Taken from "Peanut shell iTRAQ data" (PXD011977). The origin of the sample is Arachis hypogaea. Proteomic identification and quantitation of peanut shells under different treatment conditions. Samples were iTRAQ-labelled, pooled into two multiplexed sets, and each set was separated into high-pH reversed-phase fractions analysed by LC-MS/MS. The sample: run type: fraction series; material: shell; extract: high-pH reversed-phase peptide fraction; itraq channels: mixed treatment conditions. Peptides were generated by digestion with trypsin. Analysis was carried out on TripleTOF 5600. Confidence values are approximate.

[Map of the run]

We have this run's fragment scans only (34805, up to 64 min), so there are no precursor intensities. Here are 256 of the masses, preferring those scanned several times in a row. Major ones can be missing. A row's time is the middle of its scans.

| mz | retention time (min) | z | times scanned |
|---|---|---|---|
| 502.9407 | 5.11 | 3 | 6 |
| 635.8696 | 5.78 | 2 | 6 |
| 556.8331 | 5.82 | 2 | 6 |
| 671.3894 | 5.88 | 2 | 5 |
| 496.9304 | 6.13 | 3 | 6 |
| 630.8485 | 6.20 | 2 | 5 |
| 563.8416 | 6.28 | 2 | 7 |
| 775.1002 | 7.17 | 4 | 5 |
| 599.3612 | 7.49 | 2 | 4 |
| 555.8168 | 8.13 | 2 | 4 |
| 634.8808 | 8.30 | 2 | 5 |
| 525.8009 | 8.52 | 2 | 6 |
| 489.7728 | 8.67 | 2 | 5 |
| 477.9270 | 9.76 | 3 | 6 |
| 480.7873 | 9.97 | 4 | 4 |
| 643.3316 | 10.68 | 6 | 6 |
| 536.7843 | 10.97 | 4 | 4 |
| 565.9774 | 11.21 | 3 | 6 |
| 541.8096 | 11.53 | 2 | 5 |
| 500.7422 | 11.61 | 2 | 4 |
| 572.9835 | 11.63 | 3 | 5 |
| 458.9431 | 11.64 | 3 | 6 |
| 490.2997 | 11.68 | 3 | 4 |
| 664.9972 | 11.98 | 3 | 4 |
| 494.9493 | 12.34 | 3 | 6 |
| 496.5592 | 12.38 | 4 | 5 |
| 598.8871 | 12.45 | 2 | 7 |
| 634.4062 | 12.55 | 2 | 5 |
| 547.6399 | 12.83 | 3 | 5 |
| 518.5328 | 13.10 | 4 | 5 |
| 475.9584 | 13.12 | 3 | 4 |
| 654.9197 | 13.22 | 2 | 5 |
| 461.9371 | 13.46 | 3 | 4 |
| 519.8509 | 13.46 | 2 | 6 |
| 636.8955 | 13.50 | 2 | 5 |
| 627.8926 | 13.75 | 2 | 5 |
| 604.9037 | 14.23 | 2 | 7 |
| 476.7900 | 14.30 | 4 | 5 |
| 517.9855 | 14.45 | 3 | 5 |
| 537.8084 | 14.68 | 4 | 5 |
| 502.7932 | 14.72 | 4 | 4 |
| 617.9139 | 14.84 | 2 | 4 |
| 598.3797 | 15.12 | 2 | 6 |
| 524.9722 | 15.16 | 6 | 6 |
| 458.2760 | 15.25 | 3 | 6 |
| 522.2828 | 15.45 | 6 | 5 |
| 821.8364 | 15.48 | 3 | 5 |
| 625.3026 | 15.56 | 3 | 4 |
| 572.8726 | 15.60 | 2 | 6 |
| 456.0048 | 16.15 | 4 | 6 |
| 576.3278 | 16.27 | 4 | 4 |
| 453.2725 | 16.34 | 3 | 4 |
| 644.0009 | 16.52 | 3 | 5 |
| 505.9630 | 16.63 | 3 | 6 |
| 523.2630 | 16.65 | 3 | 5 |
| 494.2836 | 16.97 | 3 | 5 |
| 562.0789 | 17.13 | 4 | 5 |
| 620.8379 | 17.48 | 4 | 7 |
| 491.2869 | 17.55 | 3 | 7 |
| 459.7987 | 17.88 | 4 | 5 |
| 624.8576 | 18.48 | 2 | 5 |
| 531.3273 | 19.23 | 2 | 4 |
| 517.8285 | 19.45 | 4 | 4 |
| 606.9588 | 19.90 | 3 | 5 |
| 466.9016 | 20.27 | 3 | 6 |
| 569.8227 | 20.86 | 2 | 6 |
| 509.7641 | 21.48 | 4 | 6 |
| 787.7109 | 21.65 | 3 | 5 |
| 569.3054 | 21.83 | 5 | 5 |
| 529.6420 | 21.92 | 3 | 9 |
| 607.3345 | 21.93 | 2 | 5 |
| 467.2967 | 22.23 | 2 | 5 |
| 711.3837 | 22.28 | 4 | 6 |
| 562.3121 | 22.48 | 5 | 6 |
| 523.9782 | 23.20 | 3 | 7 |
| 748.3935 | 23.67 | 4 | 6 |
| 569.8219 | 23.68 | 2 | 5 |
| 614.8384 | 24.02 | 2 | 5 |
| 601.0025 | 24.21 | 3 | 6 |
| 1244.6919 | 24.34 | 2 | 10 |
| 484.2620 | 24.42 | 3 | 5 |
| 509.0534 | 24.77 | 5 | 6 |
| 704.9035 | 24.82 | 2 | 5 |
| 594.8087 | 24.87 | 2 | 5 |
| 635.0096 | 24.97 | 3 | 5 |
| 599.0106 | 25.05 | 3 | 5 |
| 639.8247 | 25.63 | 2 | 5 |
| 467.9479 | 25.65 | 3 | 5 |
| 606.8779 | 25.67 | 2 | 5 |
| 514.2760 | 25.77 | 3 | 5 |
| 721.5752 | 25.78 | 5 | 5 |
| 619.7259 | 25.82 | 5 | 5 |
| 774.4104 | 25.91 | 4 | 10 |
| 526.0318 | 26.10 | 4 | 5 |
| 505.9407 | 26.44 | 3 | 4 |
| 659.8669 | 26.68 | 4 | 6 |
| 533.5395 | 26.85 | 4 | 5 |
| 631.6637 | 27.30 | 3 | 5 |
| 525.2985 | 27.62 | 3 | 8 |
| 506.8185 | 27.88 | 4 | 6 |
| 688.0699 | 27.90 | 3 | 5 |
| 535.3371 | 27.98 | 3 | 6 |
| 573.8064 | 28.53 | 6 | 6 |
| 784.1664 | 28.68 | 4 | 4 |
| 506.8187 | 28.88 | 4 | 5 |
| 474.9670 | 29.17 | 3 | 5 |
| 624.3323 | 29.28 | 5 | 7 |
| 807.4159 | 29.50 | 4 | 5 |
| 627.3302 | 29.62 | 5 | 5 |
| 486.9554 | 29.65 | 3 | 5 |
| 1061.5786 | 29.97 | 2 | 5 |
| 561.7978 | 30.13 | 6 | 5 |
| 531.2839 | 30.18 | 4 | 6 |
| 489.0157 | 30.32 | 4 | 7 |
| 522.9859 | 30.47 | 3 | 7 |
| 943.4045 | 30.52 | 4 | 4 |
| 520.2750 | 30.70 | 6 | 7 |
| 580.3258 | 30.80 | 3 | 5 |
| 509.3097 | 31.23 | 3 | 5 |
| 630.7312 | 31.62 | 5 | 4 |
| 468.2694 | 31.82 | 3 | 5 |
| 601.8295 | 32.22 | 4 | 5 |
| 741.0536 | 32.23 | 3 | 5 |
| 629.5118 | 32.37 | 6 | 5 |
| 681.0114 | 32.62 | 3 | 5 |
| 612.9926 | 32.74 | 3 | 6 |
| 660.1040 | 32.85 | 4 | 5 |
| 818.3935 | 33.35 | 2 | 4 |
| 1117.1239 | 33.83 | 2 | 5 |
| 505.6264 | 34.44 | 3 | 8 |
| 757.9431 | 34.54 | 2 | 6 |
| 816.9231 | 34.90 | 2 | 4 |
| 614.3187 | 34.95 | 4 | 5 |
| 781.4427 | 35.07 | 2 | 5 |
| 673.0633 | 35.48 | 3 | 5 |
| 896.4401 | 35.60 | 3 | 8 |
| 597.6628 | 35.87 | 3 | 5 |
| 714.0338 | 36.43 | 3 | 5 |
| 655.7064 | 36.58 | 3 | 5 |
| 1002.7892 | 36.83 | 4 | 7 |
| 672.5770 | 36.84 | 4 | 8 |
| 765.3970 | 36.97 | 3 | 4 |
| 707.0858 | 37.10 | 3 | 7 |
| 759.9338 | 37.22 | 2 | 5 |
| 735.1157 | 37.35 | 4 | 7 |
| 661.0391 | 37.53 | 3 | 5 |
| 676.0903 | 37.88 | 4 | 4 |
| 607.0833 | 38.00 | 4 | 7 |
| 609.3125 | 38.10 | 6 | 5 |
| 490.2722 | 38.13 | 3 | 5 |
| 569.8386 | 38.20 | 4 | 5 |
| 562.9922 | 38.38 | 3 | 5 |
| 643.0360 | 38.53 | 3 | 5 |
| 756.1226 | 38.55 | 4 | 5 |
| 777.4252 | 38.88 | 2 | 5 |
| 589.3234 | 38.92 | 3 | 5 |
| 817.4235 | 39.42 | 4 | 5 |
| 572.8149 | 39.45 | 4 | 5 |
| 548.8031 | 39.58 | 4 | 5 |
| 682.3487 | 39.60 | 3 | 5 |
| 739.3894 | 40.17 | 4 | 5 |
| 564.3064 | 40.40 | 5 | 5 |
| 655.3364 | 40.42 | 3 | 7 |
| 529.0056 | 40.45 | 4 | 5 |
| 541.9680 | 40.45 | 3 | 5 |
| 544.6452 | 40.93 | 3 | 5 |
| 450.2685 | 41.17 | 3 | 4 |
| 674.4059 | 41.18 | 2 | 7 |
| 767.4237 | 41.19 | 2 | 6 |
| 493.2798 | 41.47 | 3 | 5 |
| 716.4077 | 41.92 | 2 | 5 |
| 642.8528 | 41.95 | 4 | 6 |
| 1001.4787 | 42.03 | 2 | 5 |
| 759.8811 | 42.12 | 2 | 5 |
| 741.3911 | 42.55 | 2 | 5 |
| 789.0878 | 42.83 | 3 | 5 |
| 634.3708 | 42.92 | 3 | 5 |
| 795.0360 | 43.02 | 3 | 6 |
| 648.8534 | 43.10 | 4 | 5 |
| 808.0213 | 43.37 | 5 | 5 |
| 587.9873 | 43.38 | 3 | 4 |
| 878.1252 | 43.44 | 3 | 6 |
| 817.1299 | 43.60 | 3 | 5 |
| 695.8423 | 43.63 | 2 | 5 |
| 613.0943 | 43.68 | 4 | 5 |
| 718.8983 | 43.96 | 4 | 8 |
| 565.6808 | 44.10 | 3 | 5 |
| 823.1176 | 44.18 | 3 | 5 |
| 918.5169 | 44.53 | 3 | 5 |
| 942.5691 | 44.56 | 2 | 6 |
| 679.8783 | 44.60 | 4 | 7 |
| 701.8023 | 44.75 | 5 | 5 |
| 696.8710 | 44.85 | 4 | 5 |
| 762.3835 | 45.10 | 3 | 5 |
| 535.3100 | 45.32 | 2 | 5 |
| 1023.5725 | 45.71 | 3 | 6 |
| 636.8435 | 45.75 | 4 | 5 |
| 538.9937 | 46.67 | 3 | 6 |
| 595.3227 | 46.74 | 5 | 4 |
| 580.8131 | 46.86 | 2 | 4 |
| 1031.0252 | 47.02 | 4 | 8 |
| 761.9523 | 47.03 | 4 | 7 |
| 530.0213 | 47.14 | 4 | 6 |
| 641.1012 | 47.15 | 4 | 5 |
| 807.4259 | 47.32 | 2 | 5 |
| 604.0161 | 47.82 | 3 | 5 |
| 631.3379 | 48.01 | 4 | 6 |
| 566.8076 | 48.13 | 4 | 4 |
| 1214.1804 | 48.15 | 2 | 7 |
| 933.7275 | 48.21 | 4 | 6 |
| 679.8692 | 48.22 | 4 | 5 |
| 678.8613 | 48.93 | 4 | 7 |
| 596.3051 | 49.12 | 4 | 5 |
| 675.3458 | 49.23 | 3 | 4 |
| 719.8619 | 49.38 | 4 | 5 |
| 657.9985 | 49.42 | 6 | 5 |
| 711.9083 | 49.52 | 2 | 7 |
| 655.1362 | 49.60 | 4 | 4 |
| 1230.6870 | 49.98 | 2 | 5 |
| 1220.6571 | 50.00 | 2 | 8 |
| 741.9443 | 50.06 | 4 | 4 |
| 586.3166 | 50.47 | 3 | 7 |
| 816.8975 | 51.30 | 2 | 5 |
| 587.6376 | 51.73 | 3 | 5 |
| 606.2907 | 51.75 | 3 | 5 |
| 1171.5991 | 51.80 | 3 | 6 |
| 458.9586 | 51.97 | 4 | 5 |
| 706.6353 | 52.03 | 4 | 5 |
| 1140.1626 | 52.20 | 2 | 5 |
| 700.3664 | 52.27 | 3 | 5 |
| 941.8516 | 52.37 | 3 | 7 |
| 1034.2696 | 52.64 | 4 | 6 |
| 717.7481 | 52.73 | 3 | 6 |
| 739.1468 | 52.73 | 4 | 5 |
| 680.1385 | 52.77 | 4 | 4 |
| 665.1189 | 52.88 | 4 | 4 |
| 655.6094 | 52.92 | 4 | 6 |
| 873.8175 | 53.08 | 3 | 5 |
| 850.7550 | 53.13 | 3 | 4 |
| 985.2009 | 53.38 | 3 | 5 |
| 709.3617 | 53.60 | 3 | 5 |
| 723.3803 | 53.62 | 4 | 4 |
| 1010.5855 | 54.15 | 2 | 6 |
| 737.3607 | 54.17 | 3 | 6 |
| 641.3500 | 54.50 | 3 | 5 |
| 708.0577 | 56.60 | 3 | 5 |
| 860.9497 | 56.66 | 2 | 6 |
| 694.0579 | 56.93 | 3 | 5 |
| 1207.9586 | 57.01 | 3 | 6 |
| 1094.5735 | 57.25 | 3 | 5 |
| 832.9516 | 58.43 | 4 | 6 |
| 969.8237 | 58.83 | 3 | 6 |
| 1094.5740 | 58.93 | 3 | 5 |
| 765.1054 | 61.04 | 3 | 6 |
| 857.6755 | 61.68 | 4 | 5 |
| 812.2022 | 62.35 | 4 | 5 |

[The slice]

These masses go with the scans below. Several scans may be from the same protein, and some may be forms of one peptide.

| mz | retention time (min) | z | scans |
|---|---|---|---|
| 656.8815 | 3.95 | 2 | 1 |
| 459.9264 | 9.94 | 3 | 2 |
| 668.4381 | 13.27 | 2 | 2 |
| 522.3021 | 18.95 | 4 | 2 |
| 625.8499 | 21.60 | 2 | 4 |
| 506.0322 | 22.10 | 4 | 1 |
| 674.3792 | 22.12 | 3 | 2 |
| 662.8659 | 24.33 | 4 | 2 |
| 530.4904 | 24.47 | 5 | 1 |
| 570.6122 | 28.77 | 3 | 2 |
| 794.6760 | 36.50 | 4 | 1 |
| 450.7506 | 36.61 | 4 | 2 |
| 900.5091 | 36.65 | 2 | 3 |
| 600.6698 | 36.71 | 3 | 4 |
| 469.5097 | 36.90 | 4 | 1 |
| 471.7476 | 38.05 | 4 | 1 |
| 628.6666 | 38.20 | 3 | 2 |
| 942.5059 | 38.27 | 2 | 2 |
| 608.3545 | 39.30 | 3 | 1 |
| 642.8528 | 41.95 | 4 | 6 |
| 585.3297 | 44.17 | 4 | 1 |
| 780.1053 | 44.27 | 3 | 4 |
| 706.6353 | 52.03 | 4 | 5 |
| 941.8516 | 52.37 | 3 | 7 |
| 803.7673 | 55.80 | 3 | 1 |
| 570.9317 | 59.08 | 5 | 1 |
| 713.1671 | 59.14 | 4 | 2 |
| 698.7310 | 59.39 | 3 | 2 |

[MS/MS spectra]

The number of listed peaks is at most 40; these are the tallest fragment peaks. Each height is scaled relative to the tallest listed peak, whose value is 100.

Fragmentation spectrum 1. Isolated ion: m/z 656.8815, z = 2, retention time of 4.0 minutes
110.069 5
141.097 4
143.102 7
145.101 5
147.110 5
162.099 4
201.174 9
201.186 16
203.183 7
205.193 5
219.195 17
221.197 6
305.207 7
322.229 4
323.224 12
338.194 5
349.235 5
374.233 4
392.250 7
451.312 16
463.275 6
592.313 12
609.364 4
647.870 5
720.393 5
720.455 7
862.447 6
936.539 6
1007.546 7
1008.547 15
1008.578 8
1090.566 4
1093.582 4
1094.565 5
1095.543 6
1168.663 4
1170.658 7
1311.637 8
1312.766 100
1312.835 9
Fragment assignments: 451.312 (y1 +K(+304.21)), 392.250 (b1 +(+304.21)-S), 463.275 (b2 +A), 592.313 (b3 +E), 720.393 (b4 +Q), 862.447 (b6 +AA), 647.870 (prec-H2O^2), 305.207 (whole tag)
Proposed peptide: (+304.21)-SAEQAAK(+304.21), about even, 45%; or something unlisted, about even, 55%
Source protein: monodehydroascorbate reductase (NADH) (Ahy_A02g005596, A0A445E7N6), if the peptide is right

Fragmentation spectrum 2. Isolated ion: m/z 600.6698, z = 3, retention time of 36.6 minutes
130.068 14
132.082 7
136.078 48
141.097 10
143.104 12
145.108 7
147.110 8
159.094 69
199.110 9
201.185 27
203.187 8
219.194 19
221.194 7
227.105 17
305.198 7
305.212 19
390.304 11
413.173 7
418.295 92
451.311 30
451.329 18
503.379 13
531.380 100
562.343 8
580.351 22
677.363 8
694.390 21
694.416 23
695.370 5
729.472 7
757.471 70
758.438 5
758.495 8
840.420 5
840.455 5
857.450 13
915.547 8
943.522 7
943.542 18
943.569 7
Fragment assignments: 451.311 (y1 +K(+304.21)), 580.351 (y2 +E), 694.416 (y3 +N), 857.450 (y4 +Y), 418.295 (b1 +(+304.21)-L), 531.380 (b2 +L), 757.471 (b4 +PE), 943.569 (b5 +W), 562.343 (y2-H2O), 677.363 (y3-NH3), 840.455 (y4-NH3), 390.304 (a1), 503.379 (a2), 136.078 (immonium Y), 159.094 (immonium W), 305.212 (whole tag)
Proposed peptide: (+304.21)-LLPEWYNEK(+304.21), almost certain, 99%
Source protein: monodehydroascorbate reductase (NADH) (Ahy_A02g005596, A0A445E7N6)

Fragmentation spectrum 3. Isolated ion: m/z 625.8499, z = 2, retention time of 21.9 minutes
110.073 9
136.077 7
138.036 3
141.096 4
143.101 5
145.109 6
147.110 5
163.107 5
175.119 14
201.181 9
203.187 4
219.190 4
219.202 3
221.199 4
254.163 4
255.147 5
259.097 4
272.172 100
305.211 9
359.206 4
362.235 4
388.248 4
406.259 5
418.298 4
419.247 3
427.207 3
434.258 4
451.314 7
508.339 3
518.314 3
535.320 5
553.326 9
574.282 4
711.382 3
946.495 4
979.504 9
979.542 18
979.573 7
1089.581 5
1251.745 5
Fragment assignments: 175.119 (y1 +R), 272.172 (y2 +P), 406.259 (b1 +(+304.21)-T), 553.326 (b2 +F), 979.542 (b6), 254.163 (y2-H2O), 255.147 (y2-NH3), 535.320 (b2-H2O), 305.211 (whole tag)
Proposed peptide: (+304.21)-TFPTLDPR, highly likely, 95%
Source protein: aldehyde dehydrogenase (NAD(+)) (Ahy_B03g062736, A0A444ZVP7)

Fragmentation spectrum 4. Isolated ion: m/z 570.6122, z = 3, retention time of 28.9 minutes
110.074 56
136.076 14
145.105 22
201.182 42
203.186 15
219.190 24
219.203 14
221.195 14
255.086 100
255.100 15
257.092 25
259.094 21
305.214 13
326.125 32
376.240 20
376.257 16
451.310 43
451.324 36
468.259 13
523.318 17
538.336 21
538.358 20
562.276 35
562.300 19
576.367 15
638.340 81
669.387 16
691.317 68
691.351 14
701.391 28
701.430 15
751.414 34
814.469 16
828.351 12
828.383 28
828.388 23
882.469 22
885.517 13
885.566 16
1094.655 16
Fragment assignments: 562.276 (y5), 691.317 (y6 +E), 828.383 (y7 +H), 523.318 (b2 +(+304.21)-AF), 638.340 (b3 +D), 882.469 (b5 +LM), 110.074 (immonium H), 305.214 (whole tag)
Proposed peptide: (+304.21)-AFDLMHEGGC(+57.02)LR, highly likely, 85%; or something unlisted, less likely, 15%
Source protein: S-(hydroxymethyl)glutathione dehydrogenase (Ahy_B06g081885, A0A444YMB1)

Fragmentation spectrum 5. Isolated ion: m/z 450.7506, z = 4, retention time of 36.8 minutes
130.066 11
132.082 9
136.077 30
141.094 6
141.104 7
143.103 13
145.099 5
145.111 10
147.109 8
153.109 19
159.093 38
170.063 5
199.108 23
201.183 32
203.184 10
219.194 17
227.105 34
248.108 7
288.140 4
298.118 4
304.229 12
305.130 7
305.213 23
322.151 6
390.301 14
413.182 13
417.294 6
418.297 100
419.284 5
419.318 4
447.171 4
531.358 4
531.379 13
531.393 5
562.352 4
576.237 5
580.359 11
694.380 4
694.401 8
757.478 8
The same neutral mass as scan 2, in a different charge state and at about the same time. Recurring here: scan 2's b1, b2, b4, y2 and y3.
Fragment assignments: 580.359 (y2 +EK(+304.21)), 694.401 (y3 +N), 418.297 (b1 +(+304.21)-L), 531.379 (b2 +L), 757.478 (b4 +PE), 562.352 (y2-H2O), 390.301 (a1), 413.182 (int(PEW)), 136.077 (immonium Y), 159.093 (immonium W), 305.213 (whole tag)
Proposed peptide: (+304.21)-LLPEWYNEK(+304.21), almost certain, 99%
Source protein: monodehydroascorbate reductase (NADH) (Ahy_A02g005596, A0A445E7N6)

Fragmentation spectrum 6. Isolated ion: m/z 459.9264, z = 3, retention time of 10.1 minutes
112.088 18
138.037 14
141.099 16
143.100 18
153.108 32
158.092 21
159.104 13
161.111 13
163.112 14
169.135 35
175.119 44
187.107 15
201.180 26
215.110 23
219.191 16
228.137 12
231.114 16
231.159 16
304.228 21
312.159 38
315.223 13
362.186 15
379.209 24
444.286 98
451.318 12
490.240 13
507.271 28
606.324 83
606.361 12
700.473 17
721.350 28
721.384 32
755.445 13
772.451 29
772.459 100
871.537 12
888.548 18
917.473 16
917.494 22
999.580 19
Fragment assignments: 175.119 (y1 +R), 379.209 (y3 +FG), 507.271 (y4 +Q), 606.324 (y5 +V), 721.350 (y6 +D), 917.494 (y8 +PV), 231.159 (b1^2 +(+304.21)-R), 772.459 (b4 +PVD), 871.537 (b5 +V), 999.580 (b6 +Q), 158.092 (y1-NH3), 215.110 (y2-NH3), 362.186 (y3-NH3), 490.240 (y4-NH3), 755.445 (b4-NH3), 112.088 (immonium R-NH3)
Proposed peptide: (+304.21)-RPVDVQFGR, almost certain, 99%
Source protein: Xyloglucan endotransglucosylase/hydrolase (Ahy_B06g084386, A0A444YRT1)

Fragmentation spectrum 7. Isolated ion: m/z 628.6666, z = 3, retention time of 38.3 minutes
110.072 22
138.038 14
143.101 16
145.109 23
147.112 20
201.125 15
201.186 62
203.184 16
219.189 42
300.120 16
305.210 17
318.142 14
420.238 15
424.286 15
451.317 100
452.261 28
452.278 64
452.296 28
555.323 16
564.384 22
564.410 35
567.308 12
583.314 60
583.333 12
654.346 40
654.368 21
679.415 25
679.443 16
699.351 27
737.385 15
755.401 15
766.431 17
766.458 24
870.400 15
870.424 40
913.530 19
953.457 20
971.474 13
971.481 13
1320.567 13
Fragment assignments: 451.317 (y1 +K(+304.21)), 564.410 (y2 +L), 766.458 (y4 +SD), 913.530 (y5 +F), 452.278 (b1 +(+304.21)-F), 583.314 (b2 +M), 654.368 (b3 +A), 755.401 (b4 +T), 870.424 (b5 +D), 971.481 (b6 +T), 737.385 (b4-H2O), 953.457 (b6-H2O), 424.286 (a1), 555.323 (a2), 305.210 (whole tag)
Proposed peptide: (+304.21)-FMATDTFSDLK(+304.21), almost certain, 99%
Source protein: Coatomer subunit delta (Ahy_A09g041969, A0A445BEC7)

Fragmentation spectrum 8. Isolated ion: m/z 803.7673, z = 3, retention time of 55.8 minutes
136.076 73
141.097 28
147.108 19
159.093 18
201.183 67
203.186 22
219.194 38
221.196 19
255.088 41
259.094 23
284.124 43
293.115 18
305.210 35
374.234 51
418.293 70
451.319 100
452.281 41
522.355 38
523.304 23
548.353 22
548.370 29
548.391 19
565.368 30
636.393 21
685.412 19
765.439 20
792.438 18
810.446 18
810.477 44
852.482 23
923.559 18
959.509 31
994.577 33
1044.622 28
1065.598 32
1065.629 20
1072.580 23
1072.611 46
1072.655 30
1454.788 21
Fragment assignments: 451.319 (y1 +K(+304.21)), 522.355 (y2 +A), 685.412 (y3 +Y), 418.293 (b1 +(+304.21)-L), 565.368 (b2 +F), 810.477 (b5 +TSG), 923.559 (b6 +I), 994.577 (b7 +A), 1065.629 (b8 +A), 136.076 (immonium Y)
Proposed peptide: (+304.21)-LFTSGIAAFYEGYYAK(+304.21), almost certain, 99%
Source protein: monodehydroascorbate reductase (NADH) (Ahy_A02g005596, A0A445E7N6)

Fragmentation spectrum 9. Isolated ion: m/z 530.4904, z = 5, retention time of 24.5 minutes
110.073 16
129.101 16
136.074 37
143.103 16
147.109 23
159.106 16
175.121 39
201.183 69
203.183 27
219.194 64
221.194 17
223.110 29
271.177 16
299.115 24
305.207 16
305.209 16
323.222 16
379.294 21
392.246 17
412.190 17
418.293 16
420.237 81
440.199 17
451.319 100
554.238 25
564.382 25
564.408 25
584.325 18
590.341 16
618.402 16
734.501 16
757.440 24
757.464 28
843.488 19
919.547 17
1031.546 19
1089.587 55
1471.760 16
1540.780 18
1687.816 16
Fragment assignments: 451.319 (y1 +K(+304.21)), 564.408 (y2 +L), 734.501 (y4 +GL), 420.237 (b1 +(+304.21)-D), 1031.546 (b6), 1471.760 (b11), 1687.816 (b13 +SE), 1540.780 (b12-H2O), 392.246 (a1), 305.209 (whole tag)
Proposed peptide: (+304.21)-DPNRPFPTGQGSEAGVGLLK(+304.21), highly likely, 90%
Source protein: Coatomer subunit delta (Ahy_A09g041969, A0A445BEC7)

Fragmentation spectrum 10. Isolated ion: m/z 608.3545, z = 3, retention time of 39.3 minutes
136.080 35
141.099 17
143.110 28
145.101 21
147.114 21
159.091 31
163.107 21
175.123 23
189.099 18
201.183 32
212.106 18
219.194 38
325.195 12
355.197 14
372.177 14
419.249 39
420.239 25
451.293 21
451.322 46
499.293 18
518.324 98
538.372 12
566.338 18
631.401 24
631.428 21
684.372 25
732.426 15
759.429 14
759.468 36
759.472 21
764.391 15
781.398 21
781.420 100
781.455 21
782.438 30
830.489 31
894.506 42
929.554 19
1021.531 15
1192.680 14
Fragment assignments: 499.293 (y4), 684.372 (y6 +NA), 781.420 (y7 +P), 894.506 (y8 +I), 1192.680 (y11 +QAV), 419.249 (b1 +(+304.21)-N), 518.324 (b2 +V), 631.401 (b3 +L), 759.468 (b4 +Q), 830.489 (b5 +A), 929.554 (b6 +V), 764.391 (y7-NH3)
Proposed peptide: (+304.21)-NVLQAVIPNAPNLR, almost certain, 99%
Source protein: PRISE-like Rossmann-fold domain-containing protein (Ahy_A05g022481, A0A445D0U4)

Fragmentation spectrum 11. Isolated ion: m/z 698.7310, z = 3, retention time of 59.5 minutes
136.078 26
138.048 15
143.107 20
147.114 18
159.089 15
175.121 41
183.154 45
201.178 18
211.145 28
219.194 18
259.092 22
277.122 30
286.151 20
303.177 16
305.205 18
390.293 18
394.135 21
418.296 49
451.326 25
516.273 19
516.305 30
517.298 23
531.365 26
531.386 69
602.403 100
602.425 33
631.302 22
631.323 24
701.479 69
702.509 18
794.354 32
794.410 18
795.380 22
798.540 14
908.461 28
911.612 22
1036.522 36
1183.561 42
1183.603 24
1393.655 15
Fragment assignments: 175.121 (y1 +R), 303.177 (y2 +Q), 631.323 (y5 +DNV), 1036.522 (y8 +ELY), 1183.561 (y9 +F), 418.296 (b1 +(+304.21)-L), 531.386 (b2 +L), 602.425 (b3 +A), 701.479 (b4 +V), 798.540 (b5 +P), 911.612 (b6 +L), 286.151 (y2-NH3), 211.145 (int(PL)), 136.078 (immonium Y)
Proposed peptide: (+304.21)-LLAVPLFELYDNVQR, almost certain, 99%
Source protein: Pre-mRNA cleavage factor Im 25 kDa subunit (Ahy_A09g042478, A0A445BFZ9)

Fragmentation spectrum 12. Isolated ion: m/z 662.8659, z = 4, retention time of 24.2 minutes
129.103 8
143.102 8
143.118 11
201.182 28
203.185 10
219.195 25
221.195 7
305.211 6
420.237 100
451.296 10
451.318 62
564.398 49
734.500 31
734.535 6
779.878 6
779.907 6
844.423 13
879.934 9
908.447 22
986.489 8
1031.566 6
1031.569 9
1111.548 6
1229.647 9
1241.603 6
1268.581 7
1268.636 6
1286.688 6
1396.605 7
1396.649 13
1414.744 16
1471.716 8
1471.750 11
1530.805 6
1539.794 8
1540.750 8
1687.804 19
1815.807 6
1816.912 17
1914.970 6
The same neutral mass as scan 9, in a different charge state and at about the same time. The peaks in common include scan 9's b1, b6, b11, b13, y1, y2 and y4.
Fragment assignments: 451.318 (y1 +K(+304.21)), 564.398 (y2 +L), 734.500 (y4 +GL), 420.237 (b1 +(+304.21)-D), 1031.566 (b6), 1229.647 (b8 +PT), 1286.688 (b9 +G), 1414.744 (b10 +Q), 1471.750 (b11 +G), 779.907 (b12^2 +S), 1687.804 (b13 +E), 844.423 (b13^2), 879.934 (b14^2 +A), 908.447 (b15^2 +G), 1914.970 (b16 +V), 986.489 (b17^2 +G), 305.211 (whole tag)
Proposed peptide: (+304.21)-DPNRPFPTGQGSEAGVGLLK(+304.21), almost certain, 99%
Source protein: Coatomer subunit delta (Ahy_A09g041969, A0A445BEC7)

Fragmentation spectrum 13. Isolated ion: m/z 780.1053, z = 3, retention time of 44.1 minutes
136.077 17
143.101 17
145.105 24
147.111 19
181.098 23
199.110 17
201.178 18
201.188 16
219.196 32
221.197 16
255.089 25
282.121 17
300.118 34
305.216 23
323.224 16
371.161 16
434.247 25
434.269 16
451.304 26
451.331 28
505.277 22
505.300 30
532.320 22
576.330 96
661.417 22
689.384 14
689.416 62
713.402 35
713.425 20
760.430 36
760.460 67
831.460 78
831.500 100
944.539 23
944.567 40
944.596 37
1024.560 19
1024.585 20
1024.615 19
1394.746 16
Fragment assignments: 713.402 (y3 +FDK(+304.21)), 1024.585 (y6 +PTI), 1394.746 (y10), 434.247 (b1 +(+304.21)-E), 505.300 (b2 +A), 576.330 (b3 +A), 689.416 (b4 +L), 760.460 (b5 +A), 831.500 (b6 +A), 944.567 (b7 +I), 944.539 (y16-NH3^2), 661.417 (a4), 300.118 (int(PSD))
Proposed peptide: (+304.21)-EAALAAIPSDAPTIFDK(+304.21), almost certain, 99%
Source protein: HIT domain-containing protein (Ahy_B06g083784, A0A444YQD7)

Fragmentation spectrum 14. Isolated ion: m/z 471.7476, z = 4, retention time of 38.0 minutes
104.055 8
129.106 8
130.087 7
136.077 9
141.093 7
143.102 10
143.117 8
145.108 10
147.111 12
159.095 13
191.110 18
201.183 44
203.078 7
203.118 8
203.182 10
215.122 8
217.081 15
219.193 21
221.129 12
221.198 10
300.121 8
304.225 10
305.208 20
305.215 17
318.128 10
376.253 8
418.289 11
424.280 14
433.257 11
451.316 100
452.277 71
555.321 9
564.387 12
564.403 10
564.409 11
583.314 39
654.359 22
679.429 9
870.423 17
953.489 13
Same neutral mass as scan 7, at another charge and at about the same time. Shared peaks include scan 7's b1, b2, b3, b5, y1 and y2.
Fragment assignments: 451.316 (y1 +K(+304.21)), 564.403 (y2 +L), 679.429 (y3 +D), 452.277 (b1 +(+304.21)-F), 583.314 (b2 +M), 654.359 (b3 +A), 870.423 (b5 +TD), 953.489 (b6-H2O), 424.280 (a1), 555.321 (a2), 217.081 (int(TD)), 318.128 (int(TDT)), 104.055 (immonium M)
Proposed peptide: (+304.21)-FMATDTFSDLK(+304.21), almost certain, 99%
Source protein: Coatomer subunit delta (Ahy_A09g041969, A0A445BEC7)

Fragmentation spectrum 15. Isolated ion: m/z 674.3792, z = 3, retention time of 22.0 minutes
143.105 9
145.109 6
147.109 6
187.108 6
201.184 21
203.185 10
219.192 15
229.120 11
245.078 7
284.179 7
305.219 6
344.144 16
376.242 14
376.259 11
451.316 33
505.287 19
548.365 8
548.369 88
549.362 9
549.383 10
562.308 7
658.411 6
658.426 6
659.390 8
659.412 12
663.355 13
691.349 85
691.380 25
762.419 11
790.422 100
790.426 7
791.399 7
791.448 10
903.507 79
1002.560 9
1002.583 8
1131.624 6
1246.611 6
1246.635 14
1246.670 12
Fragment assignments: 451.316 (y1 +K(+304.21)), 548.369 (y2 +P), 505.287 (b2 +(+304.21)-AE), 562.308 (b3 +G), 691.349 (b4 +E), 790.426 (b5 +V), 903.507 (b6 +I), 1002.583 (b7 +V), 1131.624 (b8 +E), 1246.635 (b9 +D), 659.412 (y3-NH3), 1002.560 (y6-NH3), 663.355 (a4), 229.120 (int(EV)), 245.078 (int(ED)), 344.144 (int(VED))
Proposed peptide: (+304.21)-AEGEVIVEDVQPK(+304.21), almost certain, 99%
Source protein: Coatomer subunit delta (Ahy_A09g041969, A0A445BEC7)

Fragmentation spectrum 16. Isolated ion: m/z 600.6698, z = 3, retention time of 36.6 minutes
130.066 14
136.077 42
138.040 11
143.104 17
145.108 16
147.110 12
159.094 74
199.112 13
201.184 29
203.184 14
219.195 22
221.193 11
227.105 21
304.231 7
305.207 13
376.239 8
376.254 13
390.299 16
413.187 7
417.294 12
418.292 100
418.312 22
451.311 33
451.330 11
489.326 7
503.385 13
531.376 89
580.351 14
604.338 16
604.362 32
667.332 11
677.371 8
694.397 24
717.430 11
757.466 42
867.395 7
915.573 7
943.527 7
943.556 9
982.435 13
Same precursor as scan 2 and at about the same time. The peaks in common include that scan's b1, b2, b4, b5, y1 and y2.
Fragment assignments: 451.311 (y1 +K(+304.21)), 580.351 (y2 +E), 694.397 (y3 +N), 418.292 (b1 +(+304.21)-L), 531.376 (b2 +L), 757.466 (b4 +PE), 943.556 (b5 +W), 677.371 (y3-NH3), 390.299 (a1), 503.385 (a2), 136.077 (immonium Y), 159.094 (immonium W), 305.207 (whole tag)
Proposed peptide: (+304.21)-LLPEWYNEK(+304.21), almost certain, 99%
Source protein: monodehydroascorbate reductase (NADH) (Ahy_A02g005596, A0A445E7N6)

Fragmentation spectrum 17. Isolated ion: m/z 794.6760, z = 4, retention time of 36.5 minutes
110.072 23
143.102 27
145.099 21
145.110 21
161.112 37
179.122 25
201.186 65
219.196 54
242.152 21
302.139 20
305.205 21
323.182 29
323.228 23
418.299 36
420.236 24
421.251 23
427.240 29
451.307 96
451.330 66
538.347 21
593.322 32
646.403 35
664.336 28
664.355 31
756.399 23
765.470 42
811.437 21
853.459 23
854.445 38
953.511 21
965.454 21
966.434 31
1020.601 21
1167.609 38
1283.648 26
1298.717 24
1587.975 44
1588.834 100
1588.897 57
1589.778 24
Fragment assignments: 756.399 (y7), 853.459 (y8 +P), 242.152 (b3 +AAV)
Proposed peptide: AAVAWEPNK(+304.21)PLSIEDVQVAPPQAGEVR, about even, 60%; or something unlisted, about even, 40%
Source protein: S-(hydroxymethyl)glutathione dehydrogenase (Ahy_B06g081885, A0A444YMB1), if the peptide is right

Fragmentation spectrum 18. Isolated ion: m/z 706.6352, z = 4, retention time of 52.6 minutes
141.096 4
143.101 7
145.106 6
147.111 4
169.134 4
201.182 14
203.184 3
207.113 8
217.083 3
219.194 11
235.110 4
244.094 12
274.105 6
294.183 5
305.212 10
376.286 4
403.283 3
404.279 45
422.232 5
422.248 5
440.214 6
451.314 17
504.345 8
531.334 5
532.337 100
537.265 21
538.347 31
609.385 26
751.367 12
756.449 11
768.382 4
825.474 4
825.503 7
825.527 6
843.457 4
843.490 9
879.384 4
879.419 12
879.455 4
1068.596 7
Fragment assignments: 451.314 (y1 +K(+304.21)), 538.347 (y2 +S), 609.385 (y3 +A), 756.449 (y4 +F), 843.490 (y5 +S), 422.248 (y5^2), 404.279 (b1 +(+304.21)-V), 532.337 (b2 +Q), 825.503 (b5 +PPV), 1068.596 (b7 +QD), 825.474 (y5-H2O), 376.286 (a1), 504.345 (a2), 217.083 (int(SE)), 244.094 (int(QD)), 440.214 (int(PVQD)), 537.265 (int(PPVQD)), 305.212 (whole tag)
Proposed peptide: (+304.21)-VQPPVQDVDQLASEGLSFASK(+304.21), highly likely, 90%
Source protein: monodehydroascorbate reductase (NADH) (Ahy_A02g005596, A0A445E7N6)

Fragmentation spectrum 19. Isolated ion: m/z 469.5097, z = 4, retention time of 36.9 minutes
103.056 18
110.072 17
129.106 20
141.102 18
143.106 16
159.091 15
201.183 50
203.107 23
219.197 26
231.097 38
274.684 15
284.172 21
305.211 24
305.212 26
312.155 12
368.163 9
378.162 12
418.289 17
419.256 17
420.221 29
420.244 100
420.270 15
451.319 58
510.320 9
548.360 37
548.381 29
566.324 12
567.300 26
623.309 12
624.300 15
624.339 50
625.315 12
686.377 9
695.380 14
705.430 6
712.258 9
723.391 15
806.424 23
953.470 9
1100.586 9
Fragment assignments: 451.319 (y1 +K(+304.21)), 548.381 (y2 +P), 274.684 (y2^2), 420.244 (b1 +(+304.21)-N(+0.98)), 567.300 (b2 +F), 624.339 (b3 +G), 723.391 (b4 +V), 953.470 (b6 +TE), 806.424 (b5-H2O), 378.162 (int(TEF)), 305.211 (whole tag)
Proposed peptide: (+304.21)-N(+0.98)FGVTEFINPK(+304.21), highly likely, 95%
Source protein: S-(hydroxymethyl)glutathione dehydrogenase (Ahy_B06g081885, A0A444YMB1)

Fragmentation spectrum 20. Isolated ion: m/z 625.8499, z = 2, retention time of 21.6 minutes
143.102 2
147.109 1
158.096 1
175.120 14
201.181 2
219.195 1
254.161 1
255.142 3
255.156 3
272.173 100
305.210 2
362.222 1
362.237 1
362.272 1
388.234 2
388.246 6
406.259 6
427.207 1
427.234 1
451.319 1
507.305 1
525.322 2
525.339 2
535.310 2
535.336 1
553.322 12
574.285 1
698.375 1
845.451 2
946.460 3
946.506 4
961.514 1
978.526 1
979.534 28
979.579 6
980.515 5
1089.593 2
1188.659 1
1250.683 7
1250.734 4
Same precursor as scan 3 and at about the same time. Recurring here: that scan's b1, b2, b6, y1 and y2.
Fragment assignments: 175.120 (y1 +R), 272.173 (y2 +P), 698.375 (y6), 845.451 (y7 +F), 406.259 (b1 +(+304.21)-T), 553.322 (b2 +F), 979.534 (b6), 254.161 (y2-H2O), 255.142 (y2-NH3), 535.310 (b2-H2O), 961.514 (b6-H2O), 525.339 (a2), 305.210 (whole tag)
Proposed peptide: (+304.21)-TFPTLDPR, highly likely, 95%
Source protein: aldehyde dehydrogenase (NAD(+)) (Ahy_B03g062736, A0A444ZVP7)

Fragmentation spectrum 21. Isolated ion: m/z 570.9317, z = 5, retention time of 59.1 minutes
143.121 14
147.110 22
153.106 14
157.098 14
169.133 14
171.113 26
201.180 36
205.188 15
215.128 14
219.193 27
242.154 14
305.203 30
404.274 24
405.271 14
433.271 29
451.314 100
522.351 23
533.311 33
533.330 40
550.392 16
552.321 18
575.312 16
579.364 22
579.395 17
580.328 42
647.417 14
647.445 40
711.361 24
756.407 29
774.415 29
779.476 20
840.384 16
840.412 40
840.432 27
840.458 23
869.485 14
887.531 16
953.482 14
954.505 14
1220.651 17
Fragment assignments: 451.314 (y1 +K(+304.21)), 522.351 (y2 +A), 579.364 (y3 +G), 404.274 (b1 +(+304.21)-V), 533.330 (b2 +E), 774.415 (b5 +PGS), 887.531 (b6 +I), 756.407 (b5-H2O), 869.485 (b6-H2O)
Proposed peptide: (+304.21)-VEPGSIVAVFGLGTVGLAVAEGAK(+304.21) isolated at M+1, highly likely, 85%; or something unlisted, less likely, 15%
Source protein: S-(hydroxymethyl)glutathione dehydrogenase (Ahy_B06g081885, A0A444YMB1)

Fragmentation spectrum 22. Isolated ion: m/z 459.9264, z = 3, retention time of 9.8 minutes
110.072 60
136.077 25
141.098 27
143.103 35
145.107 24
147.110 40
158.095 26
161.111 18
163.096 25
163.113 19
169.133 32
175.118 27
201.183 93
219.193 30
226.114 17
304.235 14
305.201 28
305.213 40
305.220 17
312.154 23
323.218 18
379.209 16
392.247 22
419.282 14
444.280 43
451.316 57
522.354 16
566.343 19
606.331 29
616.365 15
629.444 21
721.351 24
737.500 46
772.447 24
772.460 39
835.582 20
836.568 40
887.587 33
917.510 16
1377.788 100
Same precursor as scan 6 and at about the same time. The peaks in common include scan 6's b4, y1, y3, y5 and y6.
Fragment assignments: 175.118 (y1 +R), 379.209 (y3 +FG), 606.331 (y5 +VQ), 721.351 (y6 +D), 772.460 (b4), 158.095 (y1-NH3), 629.444 (a3), 1377.788 (prec), 305.213 (whole tag)
Proposed peptide: (+304.21)-RPVDVQFGR, highly likely, 90%
Source protein: Xyloglucan endotransglucosylase/hydrolase (Ahy_B06g084386, A0A444YRT1)

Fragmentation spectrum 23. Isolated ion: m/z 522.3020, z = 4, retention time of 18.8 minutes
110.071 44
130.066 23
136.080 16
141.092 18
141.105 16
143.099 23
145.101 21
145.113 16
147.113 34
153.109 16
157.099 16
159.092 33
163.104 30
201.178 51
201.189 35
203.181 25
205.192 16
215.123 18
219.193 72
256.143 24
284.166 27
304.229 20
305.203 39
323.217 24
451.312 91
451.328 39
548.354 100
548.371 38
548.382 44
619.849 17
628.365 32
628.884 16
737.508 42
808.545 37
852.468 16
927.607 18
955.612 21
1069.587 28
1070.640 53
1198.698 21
Fragment assignments: 451.312 (y1 +K(+304.21)), 548.371 (y2 +P), 737.508 (b1 +(+304.21)-K(+304.21)), 808.545 (b2 +A), 955.612 (b3 +F), 1070.640 (b4 +D), 1198.698 (b5 +Q), 628.365 (b6^2 +G), 619.849 (b6-NH3^2), 159.092 (immonium W)
Proposed peptide: (+304.21)-K(+304.21)AFDQGPWPK(+304.21), almost certain, 98%
Source protein: aldehyde dehydrogenase (NAD(+)) (Ahy_B03g062736, A0A444ZVP7)

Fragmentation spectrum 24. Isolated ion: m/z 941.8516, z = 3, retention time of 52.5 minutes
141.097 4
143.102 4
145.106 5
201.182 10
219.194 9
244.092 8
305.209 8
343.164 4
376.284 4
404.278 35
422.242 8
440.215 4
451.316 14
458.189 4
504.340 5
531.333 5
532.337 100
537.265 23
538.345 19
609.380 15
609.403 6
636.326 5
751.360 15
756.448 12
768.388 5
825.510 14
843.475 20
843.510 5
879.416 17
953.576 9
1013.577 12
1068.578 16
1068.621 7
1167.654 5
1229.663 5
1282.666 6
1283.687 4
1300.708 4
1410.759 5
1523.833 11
The same neutral mass as scan 18, in a different charge state and at about the same time. The peaks in common include that scan's b5, b7, y1, y2, y3, y4, y5 and y5^2.
Fragment assignments: 451.316 (y1 +K(+304.21)), 538.345 (y2 +S), 609.380 (y3 +A), 756.448 (y4 +F), 843.475 (y5 +S), 422.242 (y5^2), 1013.577 (y7 +GL), 1229.663 (y9 +SE), 1300.708 (y10 +A), 404.278 (b1 +(+304.21)-V), 532.337 (b2 +Q), 825.510 (b5 +PPV), 953.576 (b6 +Q), 1068.578 (b7 +D), 1167.654 (b8 +V), 1282.666 (b9 +D), 1410.759 (b10 +Q), 1523.833 (b11 +L), 1283.687 (y10-NH3), 376.284 (a1), 504.340 (a2), 244.092 (int(QD)), 537.265 (int(PPVQD)), 305.209 (whole tag)
Proposed peptide: (+304.21)-VQPPVQDVDQLASEGLSFASK(+304.21), almost certain, 99%
Source protein: monodehydroascorbate reductase (NADH) (Ahy_A02g005596, A0A445E7N6)

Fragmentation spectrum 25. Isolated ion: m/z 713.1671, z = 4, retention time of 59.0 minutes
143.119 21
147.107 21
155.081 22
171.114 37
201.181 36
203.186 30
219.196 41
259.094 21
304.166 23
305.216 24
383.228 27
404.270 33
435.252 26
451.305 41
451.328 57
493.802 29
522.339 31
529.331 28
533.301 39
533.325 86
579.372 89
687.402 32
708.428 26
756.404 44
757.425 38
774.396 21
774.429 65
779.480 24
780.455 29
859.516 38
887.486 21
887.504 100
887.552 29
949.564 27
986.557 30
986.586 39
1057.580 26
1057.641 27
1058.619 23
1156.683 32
Fragment assignments: 579.372 (y3 +GAK(+304.21)), 708.428 (y4 +E), 949.564 (y7 +AVA), 533.325 (b2 +(+304.21)-VE), 687.402 (b4 +PG), 774.429 (b5 +S), 887.504 (b6 +I), 986.586 (b7 +V), 1057.641 (b8 +A), 1156.683 (b9 +V), 756.404 (b5-H2O), 859.516 (a6), 304.166 (int(VFG)), 305.216 (whole tag)
Proposed peptide: (+304.21)-VEPGSIVAVFGLGTVGLAVAEGAK(+304.21), highly likely, 90%
Source protein: S-(hydroxymethyl)glutathione dehydrogenase (Ahy_B06g081885, A0A444YMB1)

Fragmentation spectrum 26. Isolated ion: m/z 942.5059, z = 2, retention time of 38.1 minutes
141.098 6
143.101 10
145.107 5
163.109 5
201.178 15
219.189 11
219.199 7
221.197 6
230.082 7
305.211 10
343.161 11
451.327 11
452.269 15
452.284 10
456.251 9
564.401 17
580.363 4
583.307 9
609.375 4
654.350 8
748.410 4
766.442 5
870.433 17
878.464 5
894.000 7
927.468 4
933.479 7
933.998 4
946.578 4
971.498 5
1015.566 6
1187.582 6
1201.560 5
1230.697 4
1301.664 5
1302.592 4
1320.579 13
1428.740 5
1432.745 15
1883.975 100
Same neutral mass as scan 7, in a different charge state and at about the same time. The peaks in common include that scan's b1, b5, b6, y1 and y2.
Fragment assignments: 451.327 (y1 +K(+304.21)), 564.401 (y2 +L), 1301.664 (y9), 1432.745 (y10 +M), 452.284 (b1 +(+304.21)-F), 654.350 (b3 +MA), 870.433 (b5 +TD), 971.498 (b6 +T), 1187.582 (b8-H2O), 1302.592 (b9-H2O), 933.998 (prec-NH3^2)
Proposed peptide: (+304.21)-FMATDTFSDLK(+304.21), almost certain, 99%
Source protein: Coatomer subunit delta (Ahy_A09g041969, A0A445BEC7)

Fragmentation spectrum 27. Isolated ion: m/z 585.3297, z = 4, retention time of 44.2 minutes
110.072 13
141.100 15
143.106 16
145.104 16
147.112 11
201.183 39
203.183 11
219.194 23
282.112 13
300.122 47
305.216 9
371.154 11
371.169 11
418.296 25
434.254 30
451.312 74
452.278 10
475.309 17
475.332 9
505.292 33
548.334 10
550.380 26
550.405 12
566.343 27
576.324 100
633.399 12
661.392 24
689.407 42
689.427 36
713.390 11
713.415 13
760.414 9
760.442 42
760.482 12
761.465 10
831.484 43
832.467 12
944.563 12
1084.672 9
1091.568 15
Same neutral mass as scan 13, at another charge and at about the same time. Shared peaks include that scan's b1, b2, b3, b4, b5, b6, b7 and y3.
Fragment assignments: 451.312 (y1 +K(+304.21)), 566.343 (y2 +D), 713.415 (y3 +F), 434.254 (b1 +(+304.21)-E), 505.292 (b2 +A), 576.324 (b3 +A), 689.407 (b4 +L), 760.442 (b5 +A), 831.484 (b6 +A), 944.563 (b7 +I), 548.334 (a3), 371.154 (int(PSDA))
Proposed peptide: (+304.21)-EAALAAIPSDAPTIFDK(+304.21), almost certain, 99%
Source protein: HIT domain-containing protein (Ahy_B06g083784, A0A444YQD7)

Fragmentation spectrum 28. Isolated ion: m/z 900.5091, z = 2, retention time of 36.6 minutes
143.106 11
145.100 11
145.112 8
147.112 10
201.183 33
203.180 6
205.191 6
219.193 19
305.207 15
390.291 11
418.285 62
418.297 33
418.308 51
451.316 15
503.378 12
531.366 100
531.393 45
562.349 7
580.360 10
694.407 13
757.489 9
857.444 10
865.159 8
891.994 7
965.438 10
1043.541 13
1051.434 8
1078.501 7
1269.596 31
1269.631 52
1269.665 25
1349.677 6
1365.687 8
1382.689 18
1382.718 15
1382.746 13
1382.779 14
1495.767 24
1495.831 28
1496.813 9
The same neutral mass as scan 2, at another charge and at about the same time. Shared peaks include scan 2's b1, b4, y1, y2 and y3.
Fragment assignments: 451.316 (y1 +K(+304.21)), 580.360 (y2 +E), 694.407 (y3 +N), 1043.541 (y5 +WY), 1269.631 (y7 +PE), 1382.718 (y8 +L), 418.297 (b1 +(+304.21)-L), 757.489 (b4 +LPE), 1349.677 (b8), 562.349 (y2-H2O), 1365.687 (y8-NH3), 503.378 (a2), 891.994 (prec-NH3^2)
Proposed peptide: (+304.21)-LLPEWYNEK(+304.21), almost certain, 99%
Source protein: monodehydroascorbate reductase (NADH) (Ahy_A02g005596, A0A445E7N6)

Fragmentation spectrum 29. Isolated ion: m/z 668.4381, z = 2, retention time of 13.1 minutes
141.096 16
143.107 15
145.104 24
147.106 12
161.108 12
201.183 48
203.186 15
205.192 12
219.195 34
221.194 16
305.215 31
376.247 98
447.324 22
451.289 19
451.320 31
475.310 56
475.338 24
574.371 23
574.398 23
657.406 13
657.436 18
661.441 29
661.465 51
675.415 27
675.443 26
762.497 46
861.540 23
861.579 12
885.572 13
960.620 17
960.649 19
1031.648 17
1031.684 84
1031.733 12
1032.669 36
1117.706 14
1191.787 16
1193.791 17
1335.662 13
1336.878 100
Fragment assignments: 451.320 (y1 +K(+304.21)), 661.465 (y3 +PL), 762.497 (y4 +T), 861.579 (y5 +V), 960.649 (y6 +V), 376.247 (b1 +(+304.21)-A), 475.310 (b2 +V), 675.443 (b4 +VT), 885.572 (b6 +PL), 657.436 (b4-H2O), 447.324 (a2), 305.215 (whole tag)
Proposed peptide: (+304.21)-AVVTPLK(+304.21), highly likely, 95%
Source protein: aldehyde dehydrogenase (NAD(+)) (Ahy_B03g062736, A0A444ZVP7)

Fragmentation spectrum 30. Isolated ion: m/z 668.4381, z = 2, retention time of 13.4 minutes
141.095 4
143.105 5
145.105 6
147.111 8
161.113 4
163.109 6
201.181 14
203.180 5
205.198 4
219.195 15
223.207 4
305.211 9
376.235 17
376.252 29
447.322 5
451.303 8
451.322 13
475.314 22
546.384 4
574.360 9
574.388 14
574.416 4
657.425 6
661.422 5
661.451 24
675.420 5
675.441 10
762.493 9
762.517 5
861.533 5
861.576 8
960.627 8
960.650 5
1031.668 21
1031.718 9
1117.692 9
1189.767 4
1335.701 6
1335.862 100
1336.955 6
Same precursor as scan 29 and at about the same time. The peaks in common include that scan's b1, b2, b4, y1, y3, y4, y5 and y6.
Fragment assignments: 451.322 (y1 +K(+304.21)), 661.451 (y3 +PL), 762.493 (y4 +T), 861.576 (y5 +V), 960.650 (y6 +V), 376.252 (b1 +(+304.21)-A), 475.314 (b2 +V), 574.388 (b3 +V), 675.441 (b4 +T), 657.425 (b4-H2O), 447.322 (a2), 546.384 (a3)
Proposed peptide: (+304.21)-AVVTPLK(+304.21), almost certain, 98%
Source protein: aldehyde dehydrogenase (NAD(+)) (Ahy_B03g062736, A0A444ZVP7)

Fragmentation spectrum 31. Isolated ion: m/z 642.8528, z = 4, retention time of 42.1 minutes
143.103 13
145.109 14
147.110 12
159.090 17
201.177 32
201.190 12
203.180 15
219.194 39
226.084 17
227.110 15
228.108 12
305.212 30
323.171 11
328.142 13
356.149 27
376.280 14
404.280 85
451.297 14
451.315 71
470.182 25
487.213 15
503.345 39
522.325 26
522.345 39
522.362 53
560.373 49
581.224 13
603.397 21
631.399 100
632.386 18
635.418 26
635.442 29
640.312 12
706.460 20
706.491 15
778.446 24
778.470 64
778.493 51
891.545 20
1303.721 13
Fragment assignments: 451.315 (y1 +K(+304.21)), 522.362 (y2 +A), 635.442 (y3 +I), 706.460 (y4 +A), 1303.721 (y9), 404.280 (b1 +(+304.21)-V), 503.345 (b2 +V), 560.373 (b3 +G), 631.399 (b4 +A), 778.470 (b5 +F), 891.545 (b6 +L), 376.280 (a1), 470.182 (int(PEEN)), 305.212 (whole tag)
Proposed peptide: (+304.21)-VVGAFLESGTPEENQAIAK(+304.21), almost certain, 99%
Source protein: monodehydroascorbate reductase (NADH) (Ahy_A02g005596, A0A445E7N6)

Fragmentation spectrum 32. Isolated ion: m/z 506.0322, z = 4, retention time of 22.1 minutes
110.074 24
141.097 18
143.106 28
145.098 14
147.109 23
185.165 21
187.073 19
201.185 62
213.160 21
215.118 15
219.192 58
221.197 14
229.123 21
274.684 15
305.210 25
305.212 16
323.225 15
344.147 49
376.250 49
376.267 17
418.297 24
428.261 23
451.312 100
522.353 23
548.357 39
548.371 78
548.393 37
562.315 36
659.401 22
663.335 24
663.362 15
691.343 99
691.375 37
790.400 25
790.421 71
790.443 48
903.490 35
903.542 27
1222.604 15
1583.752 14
The same neutral mass as scan 15, at another charge and at about the same time. The peaks in common include scan 15's b3, b4, b5, y1 and y2.
Fragment assignments: 451.312 (y1 +K(+304.21)), 548.371 (y2 +P), 274.684 (y2^2), 376.250 (b1 +(+304.21)-A), 562.315 (b3 +EG), 691.343 (b4 +E), 790.421 (b5 +V), 659.401 (y3-NH3), 663.362 (a4), 305.212 (whole tag)
Proposed peptide: (+304.21)-AEGEVIVEDVQPK(+304.21), almost certain, 99%
Source protein: Coatomer subunit delta (Ahy_A09g041969, A0A445BEC7)

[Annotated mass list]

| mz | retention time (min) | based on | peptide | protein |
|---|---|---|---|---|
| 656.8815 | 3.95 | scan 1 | (+304.21)-SAEQAAK(+304.21) (only a guess) | monodehydroascorbate reductase (NADH) (A0A445E7N6), if the peptide is right |
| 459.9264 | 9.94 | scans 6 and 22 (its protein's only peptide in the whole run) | (+304.21)-RPVDVQFGR | Xyloglucan endotransglucosylase/hydrolase (A0A444YRT1) (rests on one peptide) |
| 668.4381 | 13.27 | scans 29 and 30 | (+304.21)-AVVTPLK(+304.21) | aldehyde dehydrogenase (NAD(+)) (A0A444ZVP7) |
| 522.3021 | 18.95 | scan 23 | (+304.21)-K(+304.21)AFDQGPWPK(+304.21) | aldehyde dehydrogenase (NAD(+)) (A0A444ZVP7) |
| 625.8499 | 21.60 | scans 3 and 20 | (+304.21)-TFPTLDPR | aldehyde dehydrogenase (NAD(+)) (A0A444ZVP7) |
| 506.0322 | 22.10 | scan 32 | (+304.21)-AEGEVIVEDVQPK(+304.21) | Coatomer subunit delta (A0A445BEC7) |
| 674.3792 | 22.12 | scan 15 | (+304.21)-AEGEVIVEDVQPK(+304.21) | Coatomer subunit delta (A0A445BEC7) |
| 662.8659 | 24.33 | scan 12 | (+304.21)-DPNRPFPTGQGSEAGVGLLK(+304.21) | Coatomer subunit delta (A0A445BEC7) |
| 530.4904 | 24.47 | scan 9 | (+304.21)-DPNRPFPTGQGSEAGVGLLK(+304.21) | Coatomer subunit delta (A0A445BEC7) |
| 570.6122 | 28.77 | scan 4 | (+304.21)-AFDLMHEGGC(+57.02)LR | S-(hydroxymethyl)glutathione dehydrogenase (A0A444YMB1) |
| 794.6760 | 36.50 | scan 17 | AAVAWEPNK(+304.21)PLSIEDVQVAPPQAGEVR (uncertain) | S-(hydroxymethyl)glutathione dehydrogenase (A0A444YMB1), if the peptide is right |
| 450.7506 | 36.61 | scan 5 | (+304.21)-LLPEWYNEK(+304.21) | monodehydroascorbate reductase (NADH) (A0A445E7N6) |
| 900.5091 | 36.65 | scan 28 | (+304.21)-LLPEWYNEK(+304.21) | monodehydroascorbate reductase (NADH) (A0A445E7N6) |
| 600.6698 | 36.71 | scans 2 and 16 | (+304.21)-LLPEWYNEK(+304.21) | monodehydroascorbate reductase (NADH) (A0A445E7N6) |
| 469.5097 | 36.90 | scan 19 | (+304.21)-N(+0.98)FGVTEFINPK(+304.21) | S-(hydroxymethyl)glutathione dehydrogenase (A0A444YMB1) |
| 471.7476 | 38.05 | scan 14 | (+304.21)-FMATDTFSDLK(+304.21) | Coatomer subunit delta (A0A445BEC7) |
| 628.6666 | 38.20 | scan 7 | (+304.21)-FMATDTFSDLK(+304.21) | Coatomer subunit delta (A0A445BEC7) |
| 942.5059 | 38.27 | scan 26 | (+304.21)-FMATDTFSDLK(+304.21) | Coatomer subunit delta (A0A445BEC7) |
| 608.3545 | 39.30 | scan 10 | (+304.21)-NVLQAVIPNAPNLR | PRISE-like Rossmann-fold domain-containing protein (A0A445D0U4) |
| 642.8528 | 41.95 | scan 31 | (+304.21)-VVGAFLESGTPEENQAIAK(+304.21) | monodehydroascorbate reductase (NADH) (A0A445E7N6) |
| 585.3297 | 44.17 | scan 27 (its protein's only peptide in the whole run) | (+304.21)-EAALAAIPSDAPTIFDK(+304.21) | HIT domain-containing protein (A0A444YQD7) (rests on one peptide) |
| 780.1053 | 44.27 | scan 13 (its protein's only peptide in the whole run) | (+304.21)-EAALAAIPSDAPTIFDK(+304.21) | HIT domain-containing protein (A0A444YQD7) (rests on one peptide) |
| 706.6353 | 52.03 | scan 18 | (+304.21)-VQPPVQDVDQLASEGLSFASK(+304.21) | monodehydroascorbate reductase (NADH) (A0A445E7N6) |
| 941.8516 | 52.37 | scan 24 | (+304.21)-VQPPVQDVDQLASEGLSFASK(+304.21) | monodehydroascorbate reductase (NADH) (A0A445E7N6) |
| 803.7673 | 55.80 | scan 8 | (+304.21)-LFTSGIAAFYEGYYAK(+304.21) | monodehydroascorbate reductase (NADH) (A0A445E7N6) |
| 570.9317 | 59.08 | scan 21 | (+304.21)-VEPGSIVAVFGLGTVGLAVAEGAK(+304.21) isolated at M+1 | S-(hydroxymethyl)glutathione dehydrogenase (A0A444YMB1) |
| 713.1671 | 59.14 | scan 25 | (+304.21)-VEPGSIVAVFGLGTVGLAVAEGAK(+304.21) | S-(hydroxymethyl)glutathione dehydrogenase (A0A444YMB1) |
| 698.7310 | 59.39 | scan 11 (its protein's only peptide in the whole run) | (+304.21)-LLAVPLFELYDNVQR | Pre-mRNA cleavage factor Im 25 kDa subunit (A0A445BFZ9) (rests on one peptide) |

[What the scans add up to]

- Scans 2, 5, 8, 16, 18, 24, 28 and 31: 4 peptides of monodehydroascorbate reductase (NADH) (Ahy_A02g005596, A0A445E7N6). These scans cover residues 76-84, 201-216, 390-408 and 412-432 of its 433 residues. Scan 1 may belong here too.
- Scans 3, 20, 23, 29 and 30: 3 peptides of aldehyde dehydrogenase (NAD(+)) (Ahy_B03g062736, A0A444ZVP7). These scans cover residues 100-107, 132-141 and 553-559 of its 564 residues.
- Scans 4, 19, 21 and 25: 3 peptides of S-(hydroxymethyl)glutathione dehydrogenase (Ahy_B06g081885, A0A444YMB1). These scans cover residues 192-215, 237-247 and 361-372 of its 379 residues. Scan 17 may belong here too.
- Scans 7, 9, 12, 14, 15, 26 and 32: 3 peptides of Coatomer subunit delta (Ahy_A09g041969, A0A445BEC7). These scans cover residues 261-273, 362-381 and 490-500 of its 529 residues.